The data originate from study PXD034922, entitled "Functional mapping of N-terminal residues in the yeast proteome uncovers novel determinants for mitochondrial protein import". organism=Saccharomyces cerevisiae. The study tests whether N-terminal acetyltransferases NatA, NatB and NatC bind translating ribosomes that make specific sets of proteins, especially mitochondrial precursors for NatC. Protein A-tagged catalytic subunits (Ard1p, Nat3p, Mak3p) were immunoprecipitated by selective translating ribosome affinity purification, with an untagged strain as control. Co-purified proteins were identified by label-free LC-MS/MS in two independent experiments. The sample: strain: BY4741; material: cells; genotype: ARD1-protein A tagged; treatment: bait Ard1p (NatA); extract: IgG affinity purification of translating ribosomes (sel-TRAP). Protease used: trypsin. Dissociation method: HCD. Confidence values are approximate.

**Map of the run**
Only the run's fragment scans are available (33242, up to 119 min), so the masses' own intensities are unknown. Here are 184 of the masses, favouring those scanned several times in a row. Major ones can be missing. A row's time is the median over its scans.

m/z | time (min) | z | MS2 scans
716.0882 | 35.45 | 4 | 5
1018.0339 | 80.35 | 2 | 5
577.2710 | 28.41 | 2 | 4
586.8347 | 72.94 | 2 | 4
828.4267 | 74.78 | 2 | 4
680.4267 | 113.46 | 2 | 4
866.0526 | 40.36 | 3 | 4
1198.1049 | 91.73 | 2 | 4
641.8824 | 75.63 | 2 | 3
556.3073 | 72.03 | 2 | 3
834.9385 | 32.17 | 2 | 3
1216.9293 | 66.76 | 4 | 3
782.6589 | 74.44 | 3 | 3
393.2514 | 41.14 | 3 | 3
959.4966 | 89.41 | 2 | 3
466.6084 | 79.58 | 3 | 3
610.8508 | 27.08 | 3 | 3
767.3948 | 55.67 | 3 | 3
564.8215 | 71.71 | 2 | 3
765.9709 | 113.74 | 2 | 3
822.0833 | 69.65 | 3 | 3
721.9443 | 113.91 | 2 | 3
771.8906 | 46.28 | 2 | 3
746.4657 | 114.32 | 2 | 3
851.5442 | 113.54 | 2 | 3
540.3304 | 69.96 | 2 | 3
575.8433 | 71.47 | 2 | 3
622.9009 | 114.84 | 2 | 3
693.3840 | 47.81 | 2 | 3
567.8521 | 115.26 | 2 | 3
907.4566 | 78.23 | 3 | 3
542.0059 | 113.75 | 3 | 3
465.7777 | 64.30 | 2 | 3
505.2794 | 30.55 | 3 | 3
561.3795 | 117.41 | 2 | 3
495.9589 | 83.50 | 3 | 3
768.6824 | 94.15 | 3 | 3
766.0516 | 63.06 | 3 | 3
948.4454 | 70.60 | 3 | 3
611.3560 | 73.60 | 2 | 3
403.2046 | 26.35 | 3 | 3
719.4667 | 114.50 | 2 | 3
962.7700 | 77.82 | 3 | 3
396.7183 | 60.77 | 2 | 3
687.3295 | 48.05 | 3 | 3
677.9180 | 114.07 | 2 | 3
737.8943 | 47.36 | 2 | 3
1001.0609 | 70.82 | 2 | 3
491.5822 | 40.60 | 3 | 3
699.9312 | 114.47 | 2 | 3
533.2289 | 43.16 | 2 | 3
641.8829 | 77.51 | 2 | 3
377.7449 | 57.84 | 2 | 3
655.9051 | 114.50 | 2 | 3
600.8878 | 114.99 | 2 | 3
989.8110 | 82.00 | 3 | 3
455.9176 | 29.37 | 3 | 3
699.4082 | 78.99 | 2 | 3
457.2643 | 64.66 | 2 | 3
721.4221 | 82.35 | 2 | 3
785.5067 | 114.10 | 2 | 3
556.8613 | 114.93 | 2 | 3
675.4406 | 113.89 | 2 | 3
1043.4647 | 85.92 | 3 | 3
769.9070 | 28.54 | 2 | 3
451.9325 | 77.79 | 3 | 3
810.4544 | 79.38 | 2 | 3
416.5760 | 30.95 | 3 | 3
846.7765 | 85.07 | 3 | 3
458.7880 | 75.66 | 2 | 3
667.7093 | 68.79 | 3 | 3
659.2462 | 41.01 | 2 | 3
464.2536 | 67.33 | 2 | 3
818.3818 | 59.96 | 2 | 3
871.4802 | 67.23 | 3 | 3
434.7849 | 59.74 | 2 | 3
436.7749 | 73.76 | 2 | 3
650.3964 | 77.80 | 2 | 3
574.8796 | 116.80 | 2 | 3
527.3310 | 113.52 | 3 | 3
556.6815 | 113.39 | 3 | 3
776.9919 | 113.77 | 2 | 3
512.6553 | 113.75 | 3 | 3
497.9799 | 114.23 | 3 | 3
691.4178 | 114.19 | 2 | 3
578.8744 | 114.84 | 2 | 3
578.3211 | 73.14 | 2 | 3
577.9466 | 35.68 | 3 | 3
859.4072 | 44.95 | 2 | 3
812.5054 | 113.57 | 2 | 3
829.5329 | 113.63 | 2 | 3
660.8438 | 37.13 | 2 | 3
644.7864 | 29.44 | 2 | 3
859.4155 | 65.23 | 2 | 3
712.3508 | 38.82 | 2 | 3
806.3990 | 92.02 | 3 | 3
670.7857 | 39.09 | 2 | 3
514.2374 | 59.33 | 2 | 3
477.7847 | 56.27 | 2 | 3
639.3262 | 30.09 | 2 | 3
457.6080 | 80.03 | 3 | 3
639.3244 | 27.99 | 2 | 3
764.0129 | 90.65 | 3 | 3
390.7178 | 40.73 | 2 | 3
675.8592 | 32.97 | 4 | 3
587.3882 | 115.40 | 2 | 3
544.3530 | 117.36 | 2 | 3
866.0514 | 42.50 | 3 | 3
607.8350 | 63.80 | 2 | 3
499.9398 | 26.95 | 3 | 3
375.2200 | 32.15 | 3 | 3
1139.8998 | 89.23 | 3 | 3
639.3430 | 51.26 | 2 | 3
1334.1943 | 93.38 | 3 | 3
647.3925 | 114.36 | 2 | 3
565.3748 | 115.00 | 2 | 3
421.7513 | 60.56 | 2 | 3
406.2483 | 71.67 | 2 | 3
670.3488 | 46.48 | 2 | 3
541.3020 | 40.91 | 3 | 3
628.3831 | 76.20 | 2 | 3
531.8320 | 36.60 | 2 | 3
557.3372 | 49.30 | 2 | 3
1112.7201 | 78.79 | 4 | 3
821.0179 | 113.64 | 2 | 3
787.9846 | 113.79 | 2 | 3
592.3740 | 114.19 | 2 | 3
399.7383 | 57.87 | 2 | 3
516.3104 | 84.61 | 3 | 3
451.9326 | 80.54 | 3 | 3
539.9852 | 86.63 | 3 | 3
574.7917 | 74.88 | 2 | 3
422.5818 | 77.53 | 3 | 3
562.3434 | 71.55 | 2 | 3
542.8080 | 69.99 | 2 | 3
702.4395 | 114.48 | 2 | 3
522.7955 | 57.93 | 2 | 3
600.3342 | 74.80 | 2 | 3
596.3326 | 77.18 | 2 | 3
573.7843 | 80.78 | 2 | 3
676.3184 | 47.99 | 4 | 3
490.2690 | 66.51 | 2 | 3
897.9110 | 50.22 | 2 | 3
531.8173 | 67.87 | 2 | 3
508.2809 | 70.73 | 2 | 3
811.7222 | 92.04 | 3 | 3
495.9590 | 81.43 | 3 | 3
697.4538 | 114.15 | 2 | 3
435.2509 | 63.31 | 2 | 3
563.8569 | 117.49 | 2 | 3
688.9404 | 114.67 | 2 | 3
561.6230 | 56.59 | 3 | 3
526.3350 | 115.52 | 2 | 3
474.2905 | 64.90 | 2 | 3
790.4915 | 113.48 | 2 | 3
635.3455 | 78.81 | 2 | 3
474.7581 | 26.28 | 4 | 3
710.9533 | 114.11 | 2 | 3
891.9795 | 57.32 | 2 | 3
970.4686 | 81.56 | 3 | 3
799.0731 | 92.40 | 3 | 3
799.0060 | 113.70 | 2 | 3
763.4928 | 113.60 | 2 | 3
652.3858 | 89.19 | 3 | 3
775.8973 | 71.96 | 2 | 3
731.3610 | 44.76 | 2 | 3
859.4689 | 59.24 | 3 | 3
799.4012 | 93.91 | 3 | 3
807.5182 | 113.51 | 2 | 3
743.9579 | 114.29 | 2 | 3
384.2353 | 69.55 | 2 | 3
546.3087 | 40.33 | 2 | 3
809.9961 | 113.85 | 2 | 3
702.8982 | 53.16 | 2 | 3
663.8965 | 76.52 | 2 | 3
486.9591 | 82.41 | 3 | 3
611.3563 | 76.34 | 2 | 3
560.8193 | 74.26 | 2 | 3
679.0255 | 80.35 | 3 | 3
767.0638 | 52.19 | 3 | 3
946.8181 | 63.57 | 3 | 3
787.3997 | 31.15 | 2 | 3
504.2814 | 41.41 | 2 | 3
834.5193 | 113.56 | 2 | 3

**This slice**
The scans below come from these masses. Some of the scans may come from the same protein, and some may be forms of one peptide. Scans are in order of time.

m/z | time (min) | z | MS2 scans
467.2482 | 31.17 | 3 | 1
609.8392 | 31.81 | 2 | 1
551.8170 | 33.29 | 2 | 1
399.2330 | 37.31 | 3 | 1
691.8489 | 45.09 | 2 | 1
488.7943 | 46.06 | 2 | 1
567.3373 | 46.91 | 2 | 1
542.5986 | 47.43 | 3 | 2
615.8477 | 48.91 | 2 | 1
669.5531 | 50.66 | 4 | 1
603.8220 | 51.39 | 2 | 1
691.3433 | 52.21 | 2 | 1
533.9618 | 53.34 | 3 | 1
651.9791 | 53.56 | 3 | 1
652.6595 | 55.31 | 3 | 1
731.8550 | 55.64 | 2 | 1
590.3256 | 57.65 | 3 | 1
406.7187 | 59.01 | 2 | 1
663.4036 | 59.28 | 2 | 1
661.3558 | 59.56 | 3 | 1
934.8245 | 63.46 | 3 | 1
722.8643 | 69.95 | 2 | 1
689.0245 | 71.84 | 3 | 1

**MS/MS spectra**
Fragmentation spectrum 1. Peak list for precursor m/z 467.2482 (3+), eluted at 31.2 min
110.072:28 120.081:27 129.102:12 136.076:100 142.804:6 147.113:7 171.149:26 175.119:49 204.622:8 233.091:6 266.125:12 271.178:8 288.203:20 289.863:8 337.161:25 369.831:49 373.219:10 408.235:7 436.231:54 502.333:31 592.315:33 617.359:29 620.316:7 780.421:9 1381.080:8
Candidate sequences:
#1 HQAVPSYDTIIR: secure, 99%
From: CCR4-NOT transcriptional complex subunit CAF120 (CAF120, P53836)
Fragment assignments: 110.072 [Imm-H], 136.076 [Imm-Y], 175.119 [y1], 266.125 [b2], 271.178 [y2-NH3], 288.203 [y2], 337.161 [b3], 408.235 [a4], 436.231 [b4], 502.333 [y4], 592.315 [a6], 617.359 [y5], 620.316 [b6], 780.421 [y6]

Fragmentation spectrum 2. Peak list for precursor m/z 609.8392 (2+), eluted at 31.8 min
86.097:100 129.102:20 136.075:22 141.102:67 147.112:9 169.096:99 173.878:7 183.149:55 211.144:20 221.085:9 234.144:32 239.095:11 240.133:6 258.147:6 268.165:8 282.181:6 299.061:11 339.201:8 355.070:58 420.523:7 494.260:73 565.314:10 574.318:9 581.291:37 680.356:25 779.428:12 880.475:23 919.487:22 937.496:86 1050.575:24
Candidate sequences:
#1 APIGTVVSPYSK: secure, 99%
From: Protein SMY2 (SMY2, P32909)
Fragment assignments: 86.097 [Imm-L/I], 129.102 [y1-H2O], 136.075 [Imm-Y], 141.102 [a2], 147.112 [y1], 169.096 [b2], 183.149 [int(PI-CO)], 211.144 [int(PI)], 234.144 [y2], 268.165 [int(PIG)], 282.181 [b3], 339.201 [b4], 494.260 [y4], 565.314 [y11-H2O(2+)], 574.318 [y11(2+)], 581.291 [y5], 680.356 [y6], 779.428 [y7], 880.475 [y8], 919.487 [y9-H2O], 937.496 [y9], 1050.575 [y10]

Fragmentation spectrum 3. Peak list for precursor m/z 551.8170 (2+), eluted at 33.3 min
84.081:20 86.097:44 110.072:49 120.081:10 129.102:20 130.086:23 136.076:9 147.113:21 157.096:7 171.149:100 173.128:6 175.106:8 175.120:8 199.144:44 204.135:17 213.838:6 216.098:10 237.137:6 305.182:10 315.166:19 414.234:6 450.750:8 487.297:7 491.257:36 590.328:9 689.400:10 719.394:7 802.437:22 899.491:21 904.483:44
Candidate sequences:
#1 VVTNVVWTGK: secure, 99%
From: Membrane-anchored lipid-binding protein YSP2 (YSP2, Q06681)
Fragment assignments: 84.081 [Imm-K-NH3], 129.102 [y1-H2O], 130.086 [y1-NH3], 147.113 [y1], 171.149 [a2], 199.144 [b2], 204.135 [y2], 216.098 [int(TN)], 305.182 [y3], 315.166 [int(VTN)], 414.234 [b4], 491.257 [y4], 590.328 [y5], 689.400 [y6], 899.491 [b8], 904.483 [y8]

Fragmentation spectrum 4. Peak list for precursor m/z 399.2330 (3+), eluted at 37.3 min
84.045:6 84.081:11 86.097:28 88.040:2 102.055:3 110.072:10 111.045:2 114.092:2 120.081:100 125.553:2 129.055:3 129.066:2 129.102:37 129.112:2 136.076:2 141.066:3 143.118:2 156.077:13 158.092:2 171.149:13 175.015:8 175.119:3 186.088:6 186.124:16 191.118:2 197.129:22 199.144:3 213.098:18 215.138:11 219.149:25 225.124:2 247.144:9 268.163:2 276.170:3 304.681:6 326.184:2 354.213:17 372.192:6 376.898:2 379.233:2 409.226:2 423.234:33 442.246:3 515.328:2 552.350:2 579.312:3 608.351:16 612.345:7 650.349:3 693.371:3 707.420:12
Candidate sequences:
#1 ELFVVGKPIGH: secure, 99%
From: Pentafunctional AROM polypeptide (ARO1, P08566)
Fragment assignments: 84.045 [Imm-E-H2O], 84.081 [Imm-K-NH3], 86.097 [Imm-L/I], 102.055 [a1], 110.072 [Imm-H], 120.081 [Imm-F], 156.077 [y1], 171.149 [int(VV-CO)], 186.124 [int(GK)], 199.144 [int(VV)], 213.098 [y2], 215.138 [a2], 219.149 [int(FV-CO)], 225.124 [b2-H2O], 247.144 [int(FV)], 268.163 [int(PIG)], 276.170 [y5(2+)], 304.681 [y6(2+)], 326.184 [y3], 354.213 [y7(2+)], 372.192 [b3-H2O], 423.234 [y4], 608.351 [y6], 707.420 [y7]

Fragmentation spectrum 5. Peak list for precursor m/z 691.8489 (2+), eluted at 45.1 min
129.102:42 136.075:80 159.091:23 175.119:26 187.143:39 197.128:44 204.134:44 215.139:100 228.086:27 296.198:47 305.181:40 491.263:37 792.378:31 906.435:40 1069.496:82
Candidate sequences:
#1 LTVYNSVDWTGK: secure, 99%
From: Membrane-anchored lipid-binding protein YSP2 (YSP2, Q06681)
Fragment assignments: 129.102 [y1-H2O], 136.075 [Imm-Y], 159.091 [Imm-W], 187.143 [a2], 197.128 [b2-H2O], 204.134 [y2], 215.139 [b2], 296.198 [b3-H2O], 305.181 [y3], 491.263 [y4], 792.378 [y7], 906.435 [y8], 1069.496 [y9]

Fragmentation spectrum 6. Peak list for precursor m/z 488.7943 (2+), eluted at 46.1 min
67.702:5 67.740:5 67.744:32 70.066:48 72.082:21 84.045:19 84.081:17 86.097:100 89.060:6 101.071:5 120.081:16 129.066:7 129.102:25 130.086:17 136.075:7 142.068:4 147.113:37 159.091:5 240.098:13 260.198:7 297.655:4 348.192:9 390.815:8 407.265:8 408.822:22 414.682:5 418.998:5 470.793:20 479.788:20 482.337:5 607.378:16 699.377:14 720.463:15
Candidate sequences:
#1 QQLSLFLK: secure, 99%
From: DNA primase large subunit (PRI2, P20457)
Fragment assignments: 84.045 [Imm-Q-NH3], 84.081 [Imm-K-NH3], 86.097 [Imm-L/I], 101.071 [a1], 120.081 [Imm-F], 129.102 [y1-H2O], 130.086 [y1-NH3], 147.113 [y1], 240.098 [b2-NH3], 260.198 [y2], 348.192 [int(SLF)], 407.265 [y3], 479.788 [p-H2O(2+)], 607.378 [y5], 699.377 [b6-H2O], 720.463 [y6]

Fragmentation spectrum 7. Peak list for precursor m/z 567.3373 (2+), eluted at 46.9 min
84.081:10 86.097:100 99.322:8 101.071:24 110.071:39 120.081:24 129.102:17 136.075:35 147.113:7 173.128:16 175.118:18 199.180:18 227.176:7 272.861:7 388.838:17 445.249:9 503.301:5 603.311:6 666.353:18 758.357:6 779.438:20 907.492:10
Candidate sequences:
#1 LLQLYLNTR: secure, 99%
From: Cell morphogenesis protein PAG1 (TAO3, P40468)
Fragment assignments: 86.097 [Imm-L/I], 101.071 [Imm-Q], 136.075 [Imm-Y], 175.118 [y1], 199.180 [a2], 227.176 [b2], 445.249 [y7-H2O(2+)], 503.301 [y4], 666.353 [y5], 779.438 [y6], 907.492 [y7]

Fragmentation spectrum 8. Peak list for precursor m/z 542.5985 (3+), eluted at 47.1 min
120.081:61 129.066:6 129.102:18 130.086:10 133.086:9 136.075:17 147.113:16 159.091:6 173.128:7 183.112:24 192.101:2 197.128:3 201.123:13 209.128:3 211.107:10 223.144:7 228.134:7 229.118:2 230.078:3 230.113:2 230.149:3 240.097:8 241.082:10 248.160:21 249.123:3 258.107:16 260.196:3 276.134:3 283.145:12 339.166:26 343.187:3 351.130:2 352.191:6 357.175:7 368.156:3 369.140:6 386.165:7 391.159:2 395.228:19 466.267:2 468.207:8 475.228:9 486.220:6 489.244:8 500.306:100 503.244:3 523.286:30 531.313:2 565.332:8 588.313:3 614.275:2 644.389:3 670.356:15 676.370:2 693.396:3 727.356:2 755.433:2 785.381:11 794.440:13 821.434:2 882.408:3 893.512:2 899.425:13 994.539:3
Candidate sequences:
#1 EVQEQINDFGAFTK: secure, 99%
From: Nucleolar protein 56 (NOP56, Q12460)
Fragment assignments: 120.081 [Imm-F], 129.066 [int(GA)], 129.102 [y1-H2O], 130.086 [y1-NH3], 147.113 [y1], 201.123 [a2], 211.107 [b2-H2O], 228.134 [int(VQ)], 229.118 [b2], 230.078 [int(ND)], 230.113 [int(QE-CO)], 230.149 [y2-H2O], 240.097 [int(QE-H2O)], 248.160 [y2], 249.123 [int(FT)], 258.107 [int(QE)], 276.134 [int(FGA)], 339.166 [b3-H2O], 357.175 [b3], 368.156 [int(QEQ-H2O)], 386.165 [int(QEQ)], 391.159 [int(DFGA)], 395.228 [y3], 466.267 [y4], 468.207 [b4-H2O], 486.220 [b4], 523.286 [y5], 614.275 [b5], 670.356 [y6], 727.356 [b6], 785.381 [y7], 882.408 [y8-NH3], 899.425 [y8]

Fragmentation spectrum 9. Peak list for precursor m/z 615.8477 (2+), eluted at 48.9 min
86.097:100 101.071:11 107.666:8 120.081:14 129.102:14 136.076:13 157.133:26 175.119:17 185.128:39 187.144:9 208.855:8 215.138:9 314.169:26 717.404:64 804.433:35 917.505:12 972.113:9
Candidate sequences:
#1 LAELSPIFANR: secure, 99%
From: Protein LDB19 (LDB19, Q12502)
Fragment assignments: 86.097 [Imm-L/I], 120.081 [Imm-F], 157.133 [a2], 175.119 [y1], 185.128 [b2], 314.169 [b3], 717.404 [y6], 804.433 [y7], 917.505 [y8]

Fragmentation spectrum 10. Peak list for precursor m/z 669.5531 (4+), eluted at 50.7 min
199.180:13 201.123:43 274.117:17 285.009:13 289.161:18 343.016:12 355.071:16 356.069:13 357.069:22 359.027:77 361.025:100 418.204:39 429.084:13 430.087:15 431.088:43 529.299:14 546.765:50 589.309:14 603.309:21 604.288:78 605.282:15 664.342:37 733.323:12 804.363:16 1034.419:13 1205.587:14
Candidate sequences:
#1 IIGSHHDFQGLYSWDDAEWENR: probable, 90%
From: Pentafunctional AROM polypeptide (ARO1, P08566)
Fragment assignments: 199.180 [a2], 289.161 [y2], 418.204 [y3], 546.765 [b10(2+)], 603.309 [b11(2+)], 604.288 [y4], 733.323 [y5], 804.363 [y6], 1034.419 [y8], 1205.587 [b11]

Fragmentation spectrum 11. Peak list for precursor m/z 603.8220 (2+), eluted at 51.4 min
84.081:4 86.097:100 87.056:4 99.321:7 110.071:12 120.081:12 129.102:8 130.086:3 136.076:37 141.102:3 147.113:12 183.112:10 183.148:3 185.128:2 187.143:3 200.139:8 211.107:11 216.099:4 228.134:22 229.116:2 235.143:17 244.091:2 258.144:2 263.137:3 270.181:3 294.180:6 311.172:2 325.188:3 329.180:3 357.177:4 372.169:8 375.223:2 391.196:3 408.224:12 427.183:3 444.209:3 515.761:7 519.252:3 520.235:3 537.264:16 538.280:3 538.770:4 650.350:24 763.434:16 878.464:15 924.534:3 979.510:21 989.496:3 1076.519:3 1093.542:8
Candidate sequences:
#1 INTDILENFK: secure, 99%
From: CTD kinase subunit beta (CTK2, P46962)
Fragment assignments: 84.081 [Imm-K-NH3], 86.097 [Imm-L/I], 87.056 [Imm-N], 120.081 [Imm-F], 129.102 [y1-H2O], 130.086 [y1-NH3], 147.113 [y1], 200.139 [a2], 211.107 [b2-NH3], 216.099 [int(NT)], 228.134 [b2], 229.116 [int(DI)], 244.091 [int(EN)], 294.180 [y2], 311.172 [b3-H2O], 329.180 [b3], 357.177 [int(LEN)], 391.196 [y3-NH3], 408.224 [y3], 427.183 [b4-NH3], 444.209 [b4], 519.252 [y4-H2O], 520.235 [y4-NH3], 537.264 [y4], 538.280 [y9-H2O(2+)], 538.770 [y9-NH3(2+)], 650.350 [y5], 763.434 [y6], 878.464 [y7], 979.510 [y8], 1076.519 [y9-NH3], 1093.542 [y9]

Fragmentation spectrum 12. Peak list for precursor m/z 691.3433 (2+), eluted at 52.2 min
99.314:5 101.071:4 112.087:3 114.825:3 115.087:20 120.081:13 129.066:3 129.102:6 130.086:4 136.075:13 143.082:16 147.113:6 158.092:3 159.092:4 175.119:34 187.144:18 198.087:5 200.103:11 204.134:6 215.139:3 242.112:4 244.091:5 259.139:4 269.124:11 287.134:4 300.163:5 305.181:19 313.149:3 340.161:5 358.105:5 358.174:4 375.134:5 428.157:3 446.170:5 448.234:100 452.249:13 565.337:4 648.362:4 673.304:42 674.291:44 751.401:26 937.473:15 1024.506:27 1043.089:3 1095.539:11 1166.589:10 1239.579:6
Candidate sequences:
#1 AAGSASWGELFTGK: secure, 99%
From: Low-affinity glucose transporter HXT3 (HXT3, P32466)
Fragment assignments: 115.087 [a2], 120.081 [Imm-F], 129.102 [y1-H2O], 130.086 [y1-NH3], 143.082 [b2], 147.113 [y1], 159.092 [Imm-W], 200.103 [b3], 204.134 [y2], 259.139 [a4], 269.124 [b4-H2O], 287.134 [b4], 305.181 [y3], 340.161 [b5-H2O], 358.174 [b5], 452.249 [y4], 565.337 [y5], 751.401 [y7], 937.473 [y8], 1024.506 [y9], 1095.539 [y10], 1239.579 [y12]

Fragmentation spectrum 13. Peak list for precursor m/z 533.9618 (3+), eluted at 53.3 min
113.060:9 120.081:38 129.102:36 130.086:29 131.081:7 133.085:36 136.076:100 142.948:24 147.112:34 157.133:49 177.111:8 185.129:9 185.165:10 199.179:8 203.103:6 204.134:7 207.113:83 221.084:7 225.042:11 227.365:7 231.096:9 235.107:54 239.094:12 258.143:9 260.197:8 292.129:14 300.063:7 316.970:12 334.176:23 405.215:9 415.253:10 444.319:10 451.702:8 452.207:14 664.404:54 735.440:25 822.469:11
Candidate sequences:
#1 AYVLTETSAGYALLK: secure, 99%
From: Nucleolar protein 58 (NOP58, Q12499)
Fragment assignments: 129.102 [y1-H2O], 130.086 [y1-NH3], 136.076 [Imm-Y], 147.112 [y1], 157.133 [int(AL-CO)], 185.129 [int(AL)], 203.103 [int(TE-CO)], 207.113 [a2], 231.096 [int(TE)], 235.107 [b2], 260.197 [y2], 292.129 [int(AGY)], 334.176 [b3], 405.215 [int(GYAL)], 444.319 [y4], 664.404 [y6], 735.440 [y7], 822.469 [y8]

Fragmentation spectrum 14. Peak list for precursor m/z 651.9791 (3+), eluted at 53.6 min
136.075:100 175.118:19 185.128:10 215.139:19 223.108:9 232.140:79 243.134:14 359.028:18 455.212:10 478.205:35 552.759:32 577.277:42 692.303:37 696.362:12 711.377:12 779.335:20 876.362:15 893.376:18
Candidate sequences:
#1 ELIQETIYANSDVMDGR: secure, 99%
From: Protein SMY2 (SMY2, P32909)
Fragment assignments: 136.075 [Imm-Y], 175.118 [y1], 215.139 [a2], 232.140 [y2], 243.134 [b2], 478.205 [y4], 577.277 [y5], 692.303 [y6], 696.362 [b6-H2O], 779.335 [y7], 893.376 [y8]

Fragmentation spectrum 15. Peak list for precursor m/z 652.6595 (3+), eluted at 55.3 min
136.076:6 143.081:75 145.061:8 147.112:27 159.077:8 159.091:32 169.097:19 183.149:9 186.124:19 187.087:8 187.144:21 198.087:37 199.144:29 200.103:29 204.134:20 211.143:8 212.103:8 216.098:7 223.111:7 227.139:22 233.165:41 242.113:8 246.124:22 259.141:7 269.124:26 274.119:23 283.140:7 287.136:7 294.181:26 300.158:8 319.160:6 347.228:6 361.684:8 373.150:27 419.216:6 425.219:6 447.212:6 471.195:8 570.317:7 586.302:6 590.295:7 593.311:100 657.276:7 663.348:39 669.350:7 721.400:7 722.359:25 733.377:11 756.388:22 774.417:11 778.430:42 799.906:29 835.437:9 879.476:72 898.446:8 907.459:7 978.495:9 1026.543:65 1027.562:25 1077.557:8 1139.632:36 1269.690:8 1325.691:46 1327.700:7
Against scan 12, the neutral mass is about 574.28 Da heavier. Shared peaks include scan 12's b2, b3, b4 and y1. Moved by the same mass: that scan's y2 to 778.430 (y7 here), y3 to 879.476 (y8 here), y4 to 1026.543 (y9 here), y5 to 1139.632 (y10 here), y7 to 1325.691 (y12 here).
Candidate sequences:
#1 AAGSASWGELFTGKPAMFK: secure, 99%
From: Low-affinity glucose transporter HXT3 (HXT3, P32466)
Fragment assignments: 143.081 [b2], 145.061 [int(GS)], 147.112 [y1], 159.077 [int(SA)], 159.091 [Imm-W], 169.097 [int(PA)], 186.124 [int(GK)], 198.087 [int(AGS-H2O)], 200.103 [b3], 216.098 [int(AGS)], 246.124 [int(SW-CO)], 259.141 [a4], 269.124 [b4-H2O], 274.119 [int(SW)], 287.136 [b4], 294.181 [y2], 300.158 [int(GEL)], 373.150 [int(WGE)], 425.219 [y3], 570.317 [y10(2+)], 593.311 [y5], 663.348 [y12(2+)], 721.400 [y6], 756.388 [y13(2+)], 778.430 [y7], 799.906 [y14(2+)], 879.476 [y8], 898.446 [y17-H2O(2+)], 907.459 [y17(2+)], 1026.543 [y9], 1139.632 [y10], 1325.691 [y12]

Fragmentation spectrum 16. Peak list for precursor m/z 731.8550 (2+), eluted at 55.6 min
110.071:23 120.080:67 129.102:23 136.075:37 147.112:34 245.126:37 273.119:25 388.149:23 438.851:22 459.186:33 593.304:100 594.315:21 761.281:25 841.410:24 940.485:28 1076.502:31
Candidate sequences:
#1 GTNYSVFTPWYK: probable, 90%
From: Deoxyribodipyrimidine photo-lyase, mitochondrial (PHR1, P05066)
Fragment assignments: 120.080 [Imm-F], 129.102 [y1-H2O], 136.075 [Imm-Y], 147.112 [y1], 245.126 [a3], 273.119 [b3], 593.304 [y4], 841.410 [y6], 940.485 [y7]

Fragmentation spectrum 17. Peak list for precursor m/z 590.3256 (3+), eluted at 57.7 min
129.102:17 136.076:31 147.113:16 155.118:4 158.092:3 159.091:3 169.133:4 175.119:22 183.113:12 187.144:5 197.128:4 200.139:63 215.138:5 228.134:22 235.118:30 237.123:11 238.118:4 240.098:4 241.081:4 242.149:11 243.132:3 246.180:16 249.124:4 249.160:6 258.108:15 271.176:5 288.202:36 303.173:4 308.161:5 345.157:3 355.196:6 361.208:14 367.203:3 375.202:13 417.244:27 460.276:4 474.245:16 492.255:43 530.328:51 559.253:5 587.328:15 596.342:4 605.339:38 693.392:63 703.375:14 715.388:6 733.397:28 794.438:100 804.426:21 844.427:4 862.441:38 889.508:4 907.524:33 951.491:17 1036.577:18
Candidate sequences:
#1 HPGTVIQELTYLELR: secure, 99%
From: General negative regulator of transcription subunit 2 (CDC36, P06100)
Fragment assignments: 136.076 [Imm-Y], 158.092 [y1-NH3], 175.119 [y1], 187.144 [int(LT-CO)], 197.128 [int(LT-H2O)], 215.138 [int(LT)], 235.118 [b2], 240.098 [int(QE-H2O)], 242.149 [int(IQ)], 243.132 [int(EL)], 258.108 [int(QE)], 271.176 [y2-NH3], 288.202 [y2], 303.173 [b6(2+)], 355.196 [int(PGTV)], 367.203 [b7(2+)], 417.244 [y3], 474.245 [b5-H2O], 492.255 [b5], 530.328 [y4], 587.328 [b6-H2O], 596.342 [int(PGTVIQ)], 605.339 [b6], 693.392 [y5], 715.388 [b7-H2O], 733.397 [b7], 794.438 [y6], 844.427 [b8-H2O], 862.441 [b8], 889.508 [y7-H2O], 907.524 [y7]

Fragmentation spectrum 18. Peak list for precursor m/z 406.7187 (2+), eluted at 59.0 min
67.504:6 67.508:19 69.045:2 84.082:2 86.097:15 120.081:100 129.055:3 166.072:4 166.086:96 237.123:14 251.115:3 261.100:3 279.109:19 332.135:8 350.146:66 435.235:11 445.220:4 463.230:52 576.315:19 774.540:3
Candidate sequences: none found

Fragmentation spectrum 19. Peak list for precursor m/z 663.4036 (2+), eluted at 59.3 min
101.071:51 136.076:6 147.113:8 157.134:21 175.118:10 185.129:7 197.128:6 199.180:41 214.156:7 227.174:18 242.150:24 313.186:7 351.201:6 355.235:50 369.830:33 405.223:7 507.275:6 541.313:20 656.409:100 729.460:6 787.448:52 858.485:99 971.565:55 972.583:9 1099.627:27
Candidate sequences:
#1 LLQLAMPIAVTR: secure, 99%
From: Protein LDB19 (LDB19, Q12502)
Fragment assignments: 101.071 [Imm-Q], 157.134 [int(LA-CO)], 175.118 [y1], 185.129 [int(LA)], 199.180 [a2], 214.156 [int(LQ-CO)], 227.174 [b2], 242.150 [int(LQ)], 313.186 [int(QLA)], 355.235 [b3], 541.313 [y10-H2O(2+)], 656.409 [y6], 787.448 [y7], 858.485 [y8], 971.565 [y9], 1099.627 [y10]

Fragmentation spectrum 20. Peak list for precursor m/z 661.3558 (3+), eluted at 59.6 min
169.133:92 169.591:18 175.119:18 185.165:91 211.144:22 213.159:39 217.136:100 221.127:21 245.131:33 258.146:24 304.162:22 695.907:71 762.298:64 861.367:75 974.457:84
Candidate sequences:
#1 VISTPIINAVLVNDNDER: probable, 90%
From: DNA-directed RNA polymerase III subunit RPC1 (RPO31, P04051)
Fragment assignments: 175.119 [y1], 185.165 [a2], 211.144 [int(PI)], 213.159 [b2], 304.162 [y2], 762.298 [y6], 861.367 [y7], 974.457 [y8]

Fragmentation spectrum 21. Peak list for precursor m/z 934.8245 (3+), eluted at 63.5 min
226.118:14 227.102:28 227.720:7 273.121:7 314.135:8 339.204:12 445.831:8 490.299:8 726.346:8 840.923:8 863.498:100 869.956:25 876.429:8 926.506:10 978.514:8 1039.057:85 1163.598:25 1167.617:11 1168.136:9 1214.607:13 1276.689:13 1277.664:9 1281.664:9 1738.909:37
Candidate sequences:
#1 NAGPESGLPQIPDHLLNADPYITITR: probable, 90%
From: CTD kinase subunit beta (CTK2, P46962)
Fragment assignments: 226.118 [int(PQ)], 227.102 [int(PE)], 314.135 [int(PES)], 339.204 [int(LPQ)], 490.299 [y4], 726.346 [b8], 863.498 [y7], 869.956 [y15(2+)], 926.506 [y16(2+)], 978.514 [y8], 1039.057 [y18(2+)], 1163.598 [y10], 1167.617 [y21(2+)], 1276.689 [y11], 1738.909 [y15]

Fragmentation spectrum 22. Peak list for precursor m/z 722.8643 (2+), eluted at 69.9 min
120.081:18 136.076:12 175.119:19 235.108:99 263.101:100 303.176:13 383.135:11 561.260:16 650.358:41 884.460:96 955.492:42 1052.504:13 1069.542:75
Candidate sequences:
#1 DFINAYASFLQR: secure, 99%
From: Small ribosomal subunit protein eS19A (RPS19A, P07280) (or a close relative)
Fragment assignments: 120.081 [Imm-F], 136.076 [Imm-Y], 175.119 [y1], 235.108 [a2], 263.101 [b2], 303.176 [y2], 561.260 [b5], 650.358 [y5], 884.460 [y7], 955.492 [y8], 1052.504 [y9-NH3], 1069.542 [y9]

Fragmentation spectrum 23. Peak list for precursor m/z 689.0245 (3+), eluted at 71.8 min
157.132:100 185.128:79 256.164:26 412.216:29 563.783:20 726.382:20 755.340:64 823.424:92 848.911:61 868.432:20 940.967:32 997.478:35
Candidate sequences:
#1 AIALLDDLDKELNTYAMR: probable, 90%
From: Nucleolar protein 58 (NOP58, Q12499)
Fragment assignments: 157.132 [a2], 185.128 [b2], 256.164 [b3], 755.340 [y6], 848.911 [y14(2+)], 868.432 [y7], 940.967 [y16(2+)], 997.478 [y8]

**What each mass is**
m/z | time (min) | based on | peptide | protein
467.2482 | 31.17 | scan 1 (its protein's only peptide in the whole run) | HQAVPSYDTIIR | CAF120 (rests on one peptide)
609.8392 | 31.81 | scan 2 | APIGTVVSPYSK | SMY2
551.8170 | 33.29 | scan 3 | VVTNVVWTGK | YSP2
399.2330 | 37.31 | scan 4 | ELFVVGKPIGH | ARO1
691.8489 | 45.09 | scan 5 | LTVYNSVDWTGK | YSP2
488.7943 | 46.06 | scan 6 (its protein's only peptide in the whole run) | QQLSLFLK | PRI2 (rests on one peptide)
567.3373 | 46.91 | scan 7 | LLQLYLNTR | TAO3
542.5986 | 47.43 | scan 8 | EVQEQINDFGAFTK | NOP56
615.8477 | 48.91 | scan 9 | LAELSPIFANR | LDB19
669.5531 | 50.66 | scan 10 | IIGSHHDFQGLYSWDDAEWENR | ARO1
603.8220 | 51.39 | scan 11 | INTDILENFK | CTK2
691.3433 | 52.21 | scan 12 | AAGSASWGELFTGK | HXT3
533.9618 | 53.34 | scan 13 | AYVLTETSAGYALLK | NOP58
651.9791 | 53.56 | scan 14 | ELIQETIYANSDVMDGR | SMY2
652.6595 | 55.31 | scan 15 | AAGSASWGELFTGKPAMFK | HXT3
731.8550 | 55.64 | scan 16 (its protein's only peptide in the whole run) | GTNYSVFTPWYK | PHR1 (rests on one peptide)
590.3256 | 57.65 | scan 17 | HPGTVIQELTYLELR | CDC36
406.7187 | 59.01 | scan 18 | no label | -
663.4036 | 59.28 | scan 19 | LLQLAMPIAVTR | LDB19
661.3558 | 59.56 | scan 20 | VISTPIINAVLVNDNDER | RPO31
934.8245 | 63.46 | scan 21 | NAGPESGLPQIPDHLLNADPYITITR | CTK2
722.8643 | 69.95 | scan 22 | DFINAYASFLQR | RPS19A (or a close relative)
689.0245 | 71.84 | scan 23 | AIALLDDLDKELNTYAMR | NOP58

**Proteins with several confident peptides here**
- Scans 2 and 14: 2 peptides of Protein SMY2 (SMY2, P32909). These scans cover residues 595-606 and 674-690 of its 740 residues.
- Scans 3 and 5: 2 peptides of Membrane-anchored lipid-binding protein YSP2 (YSP2, Q06681). These scans cover residues 973-984 and 1182-1191 of its 1438 residues.
- Scans 4 and 10: 2 peptides of Pentafunctional AROM polypeptide (ARO1, P08566). These scans cover residues 1193-1214 and 1308-1318 of its 1588 residues.
- Scans 9 and 19: 2 peptides of Protein LDB19 (LDB19, Q12502). These scans cover residues 257-268 and 595-605 of its 818 residues.
- Scans 11 and 21: 2 peptides of CTD kinase subunit beta (CTK2, P46962). These scans cover residues 118-127 and 269-294 of its 323 residues.
- Scans 12 and 15: 2 peptides of Low-affinity glucose transporter HXT3 (HXT3, P32466). These scans cover residues 302-320 of its 567 residues.
- Scans 13 and 23: 2 peptides of Nucleolar protein 58 (NOP58, Q12499). These scans cover residues 2-16 and 166-183 of its 511 residues.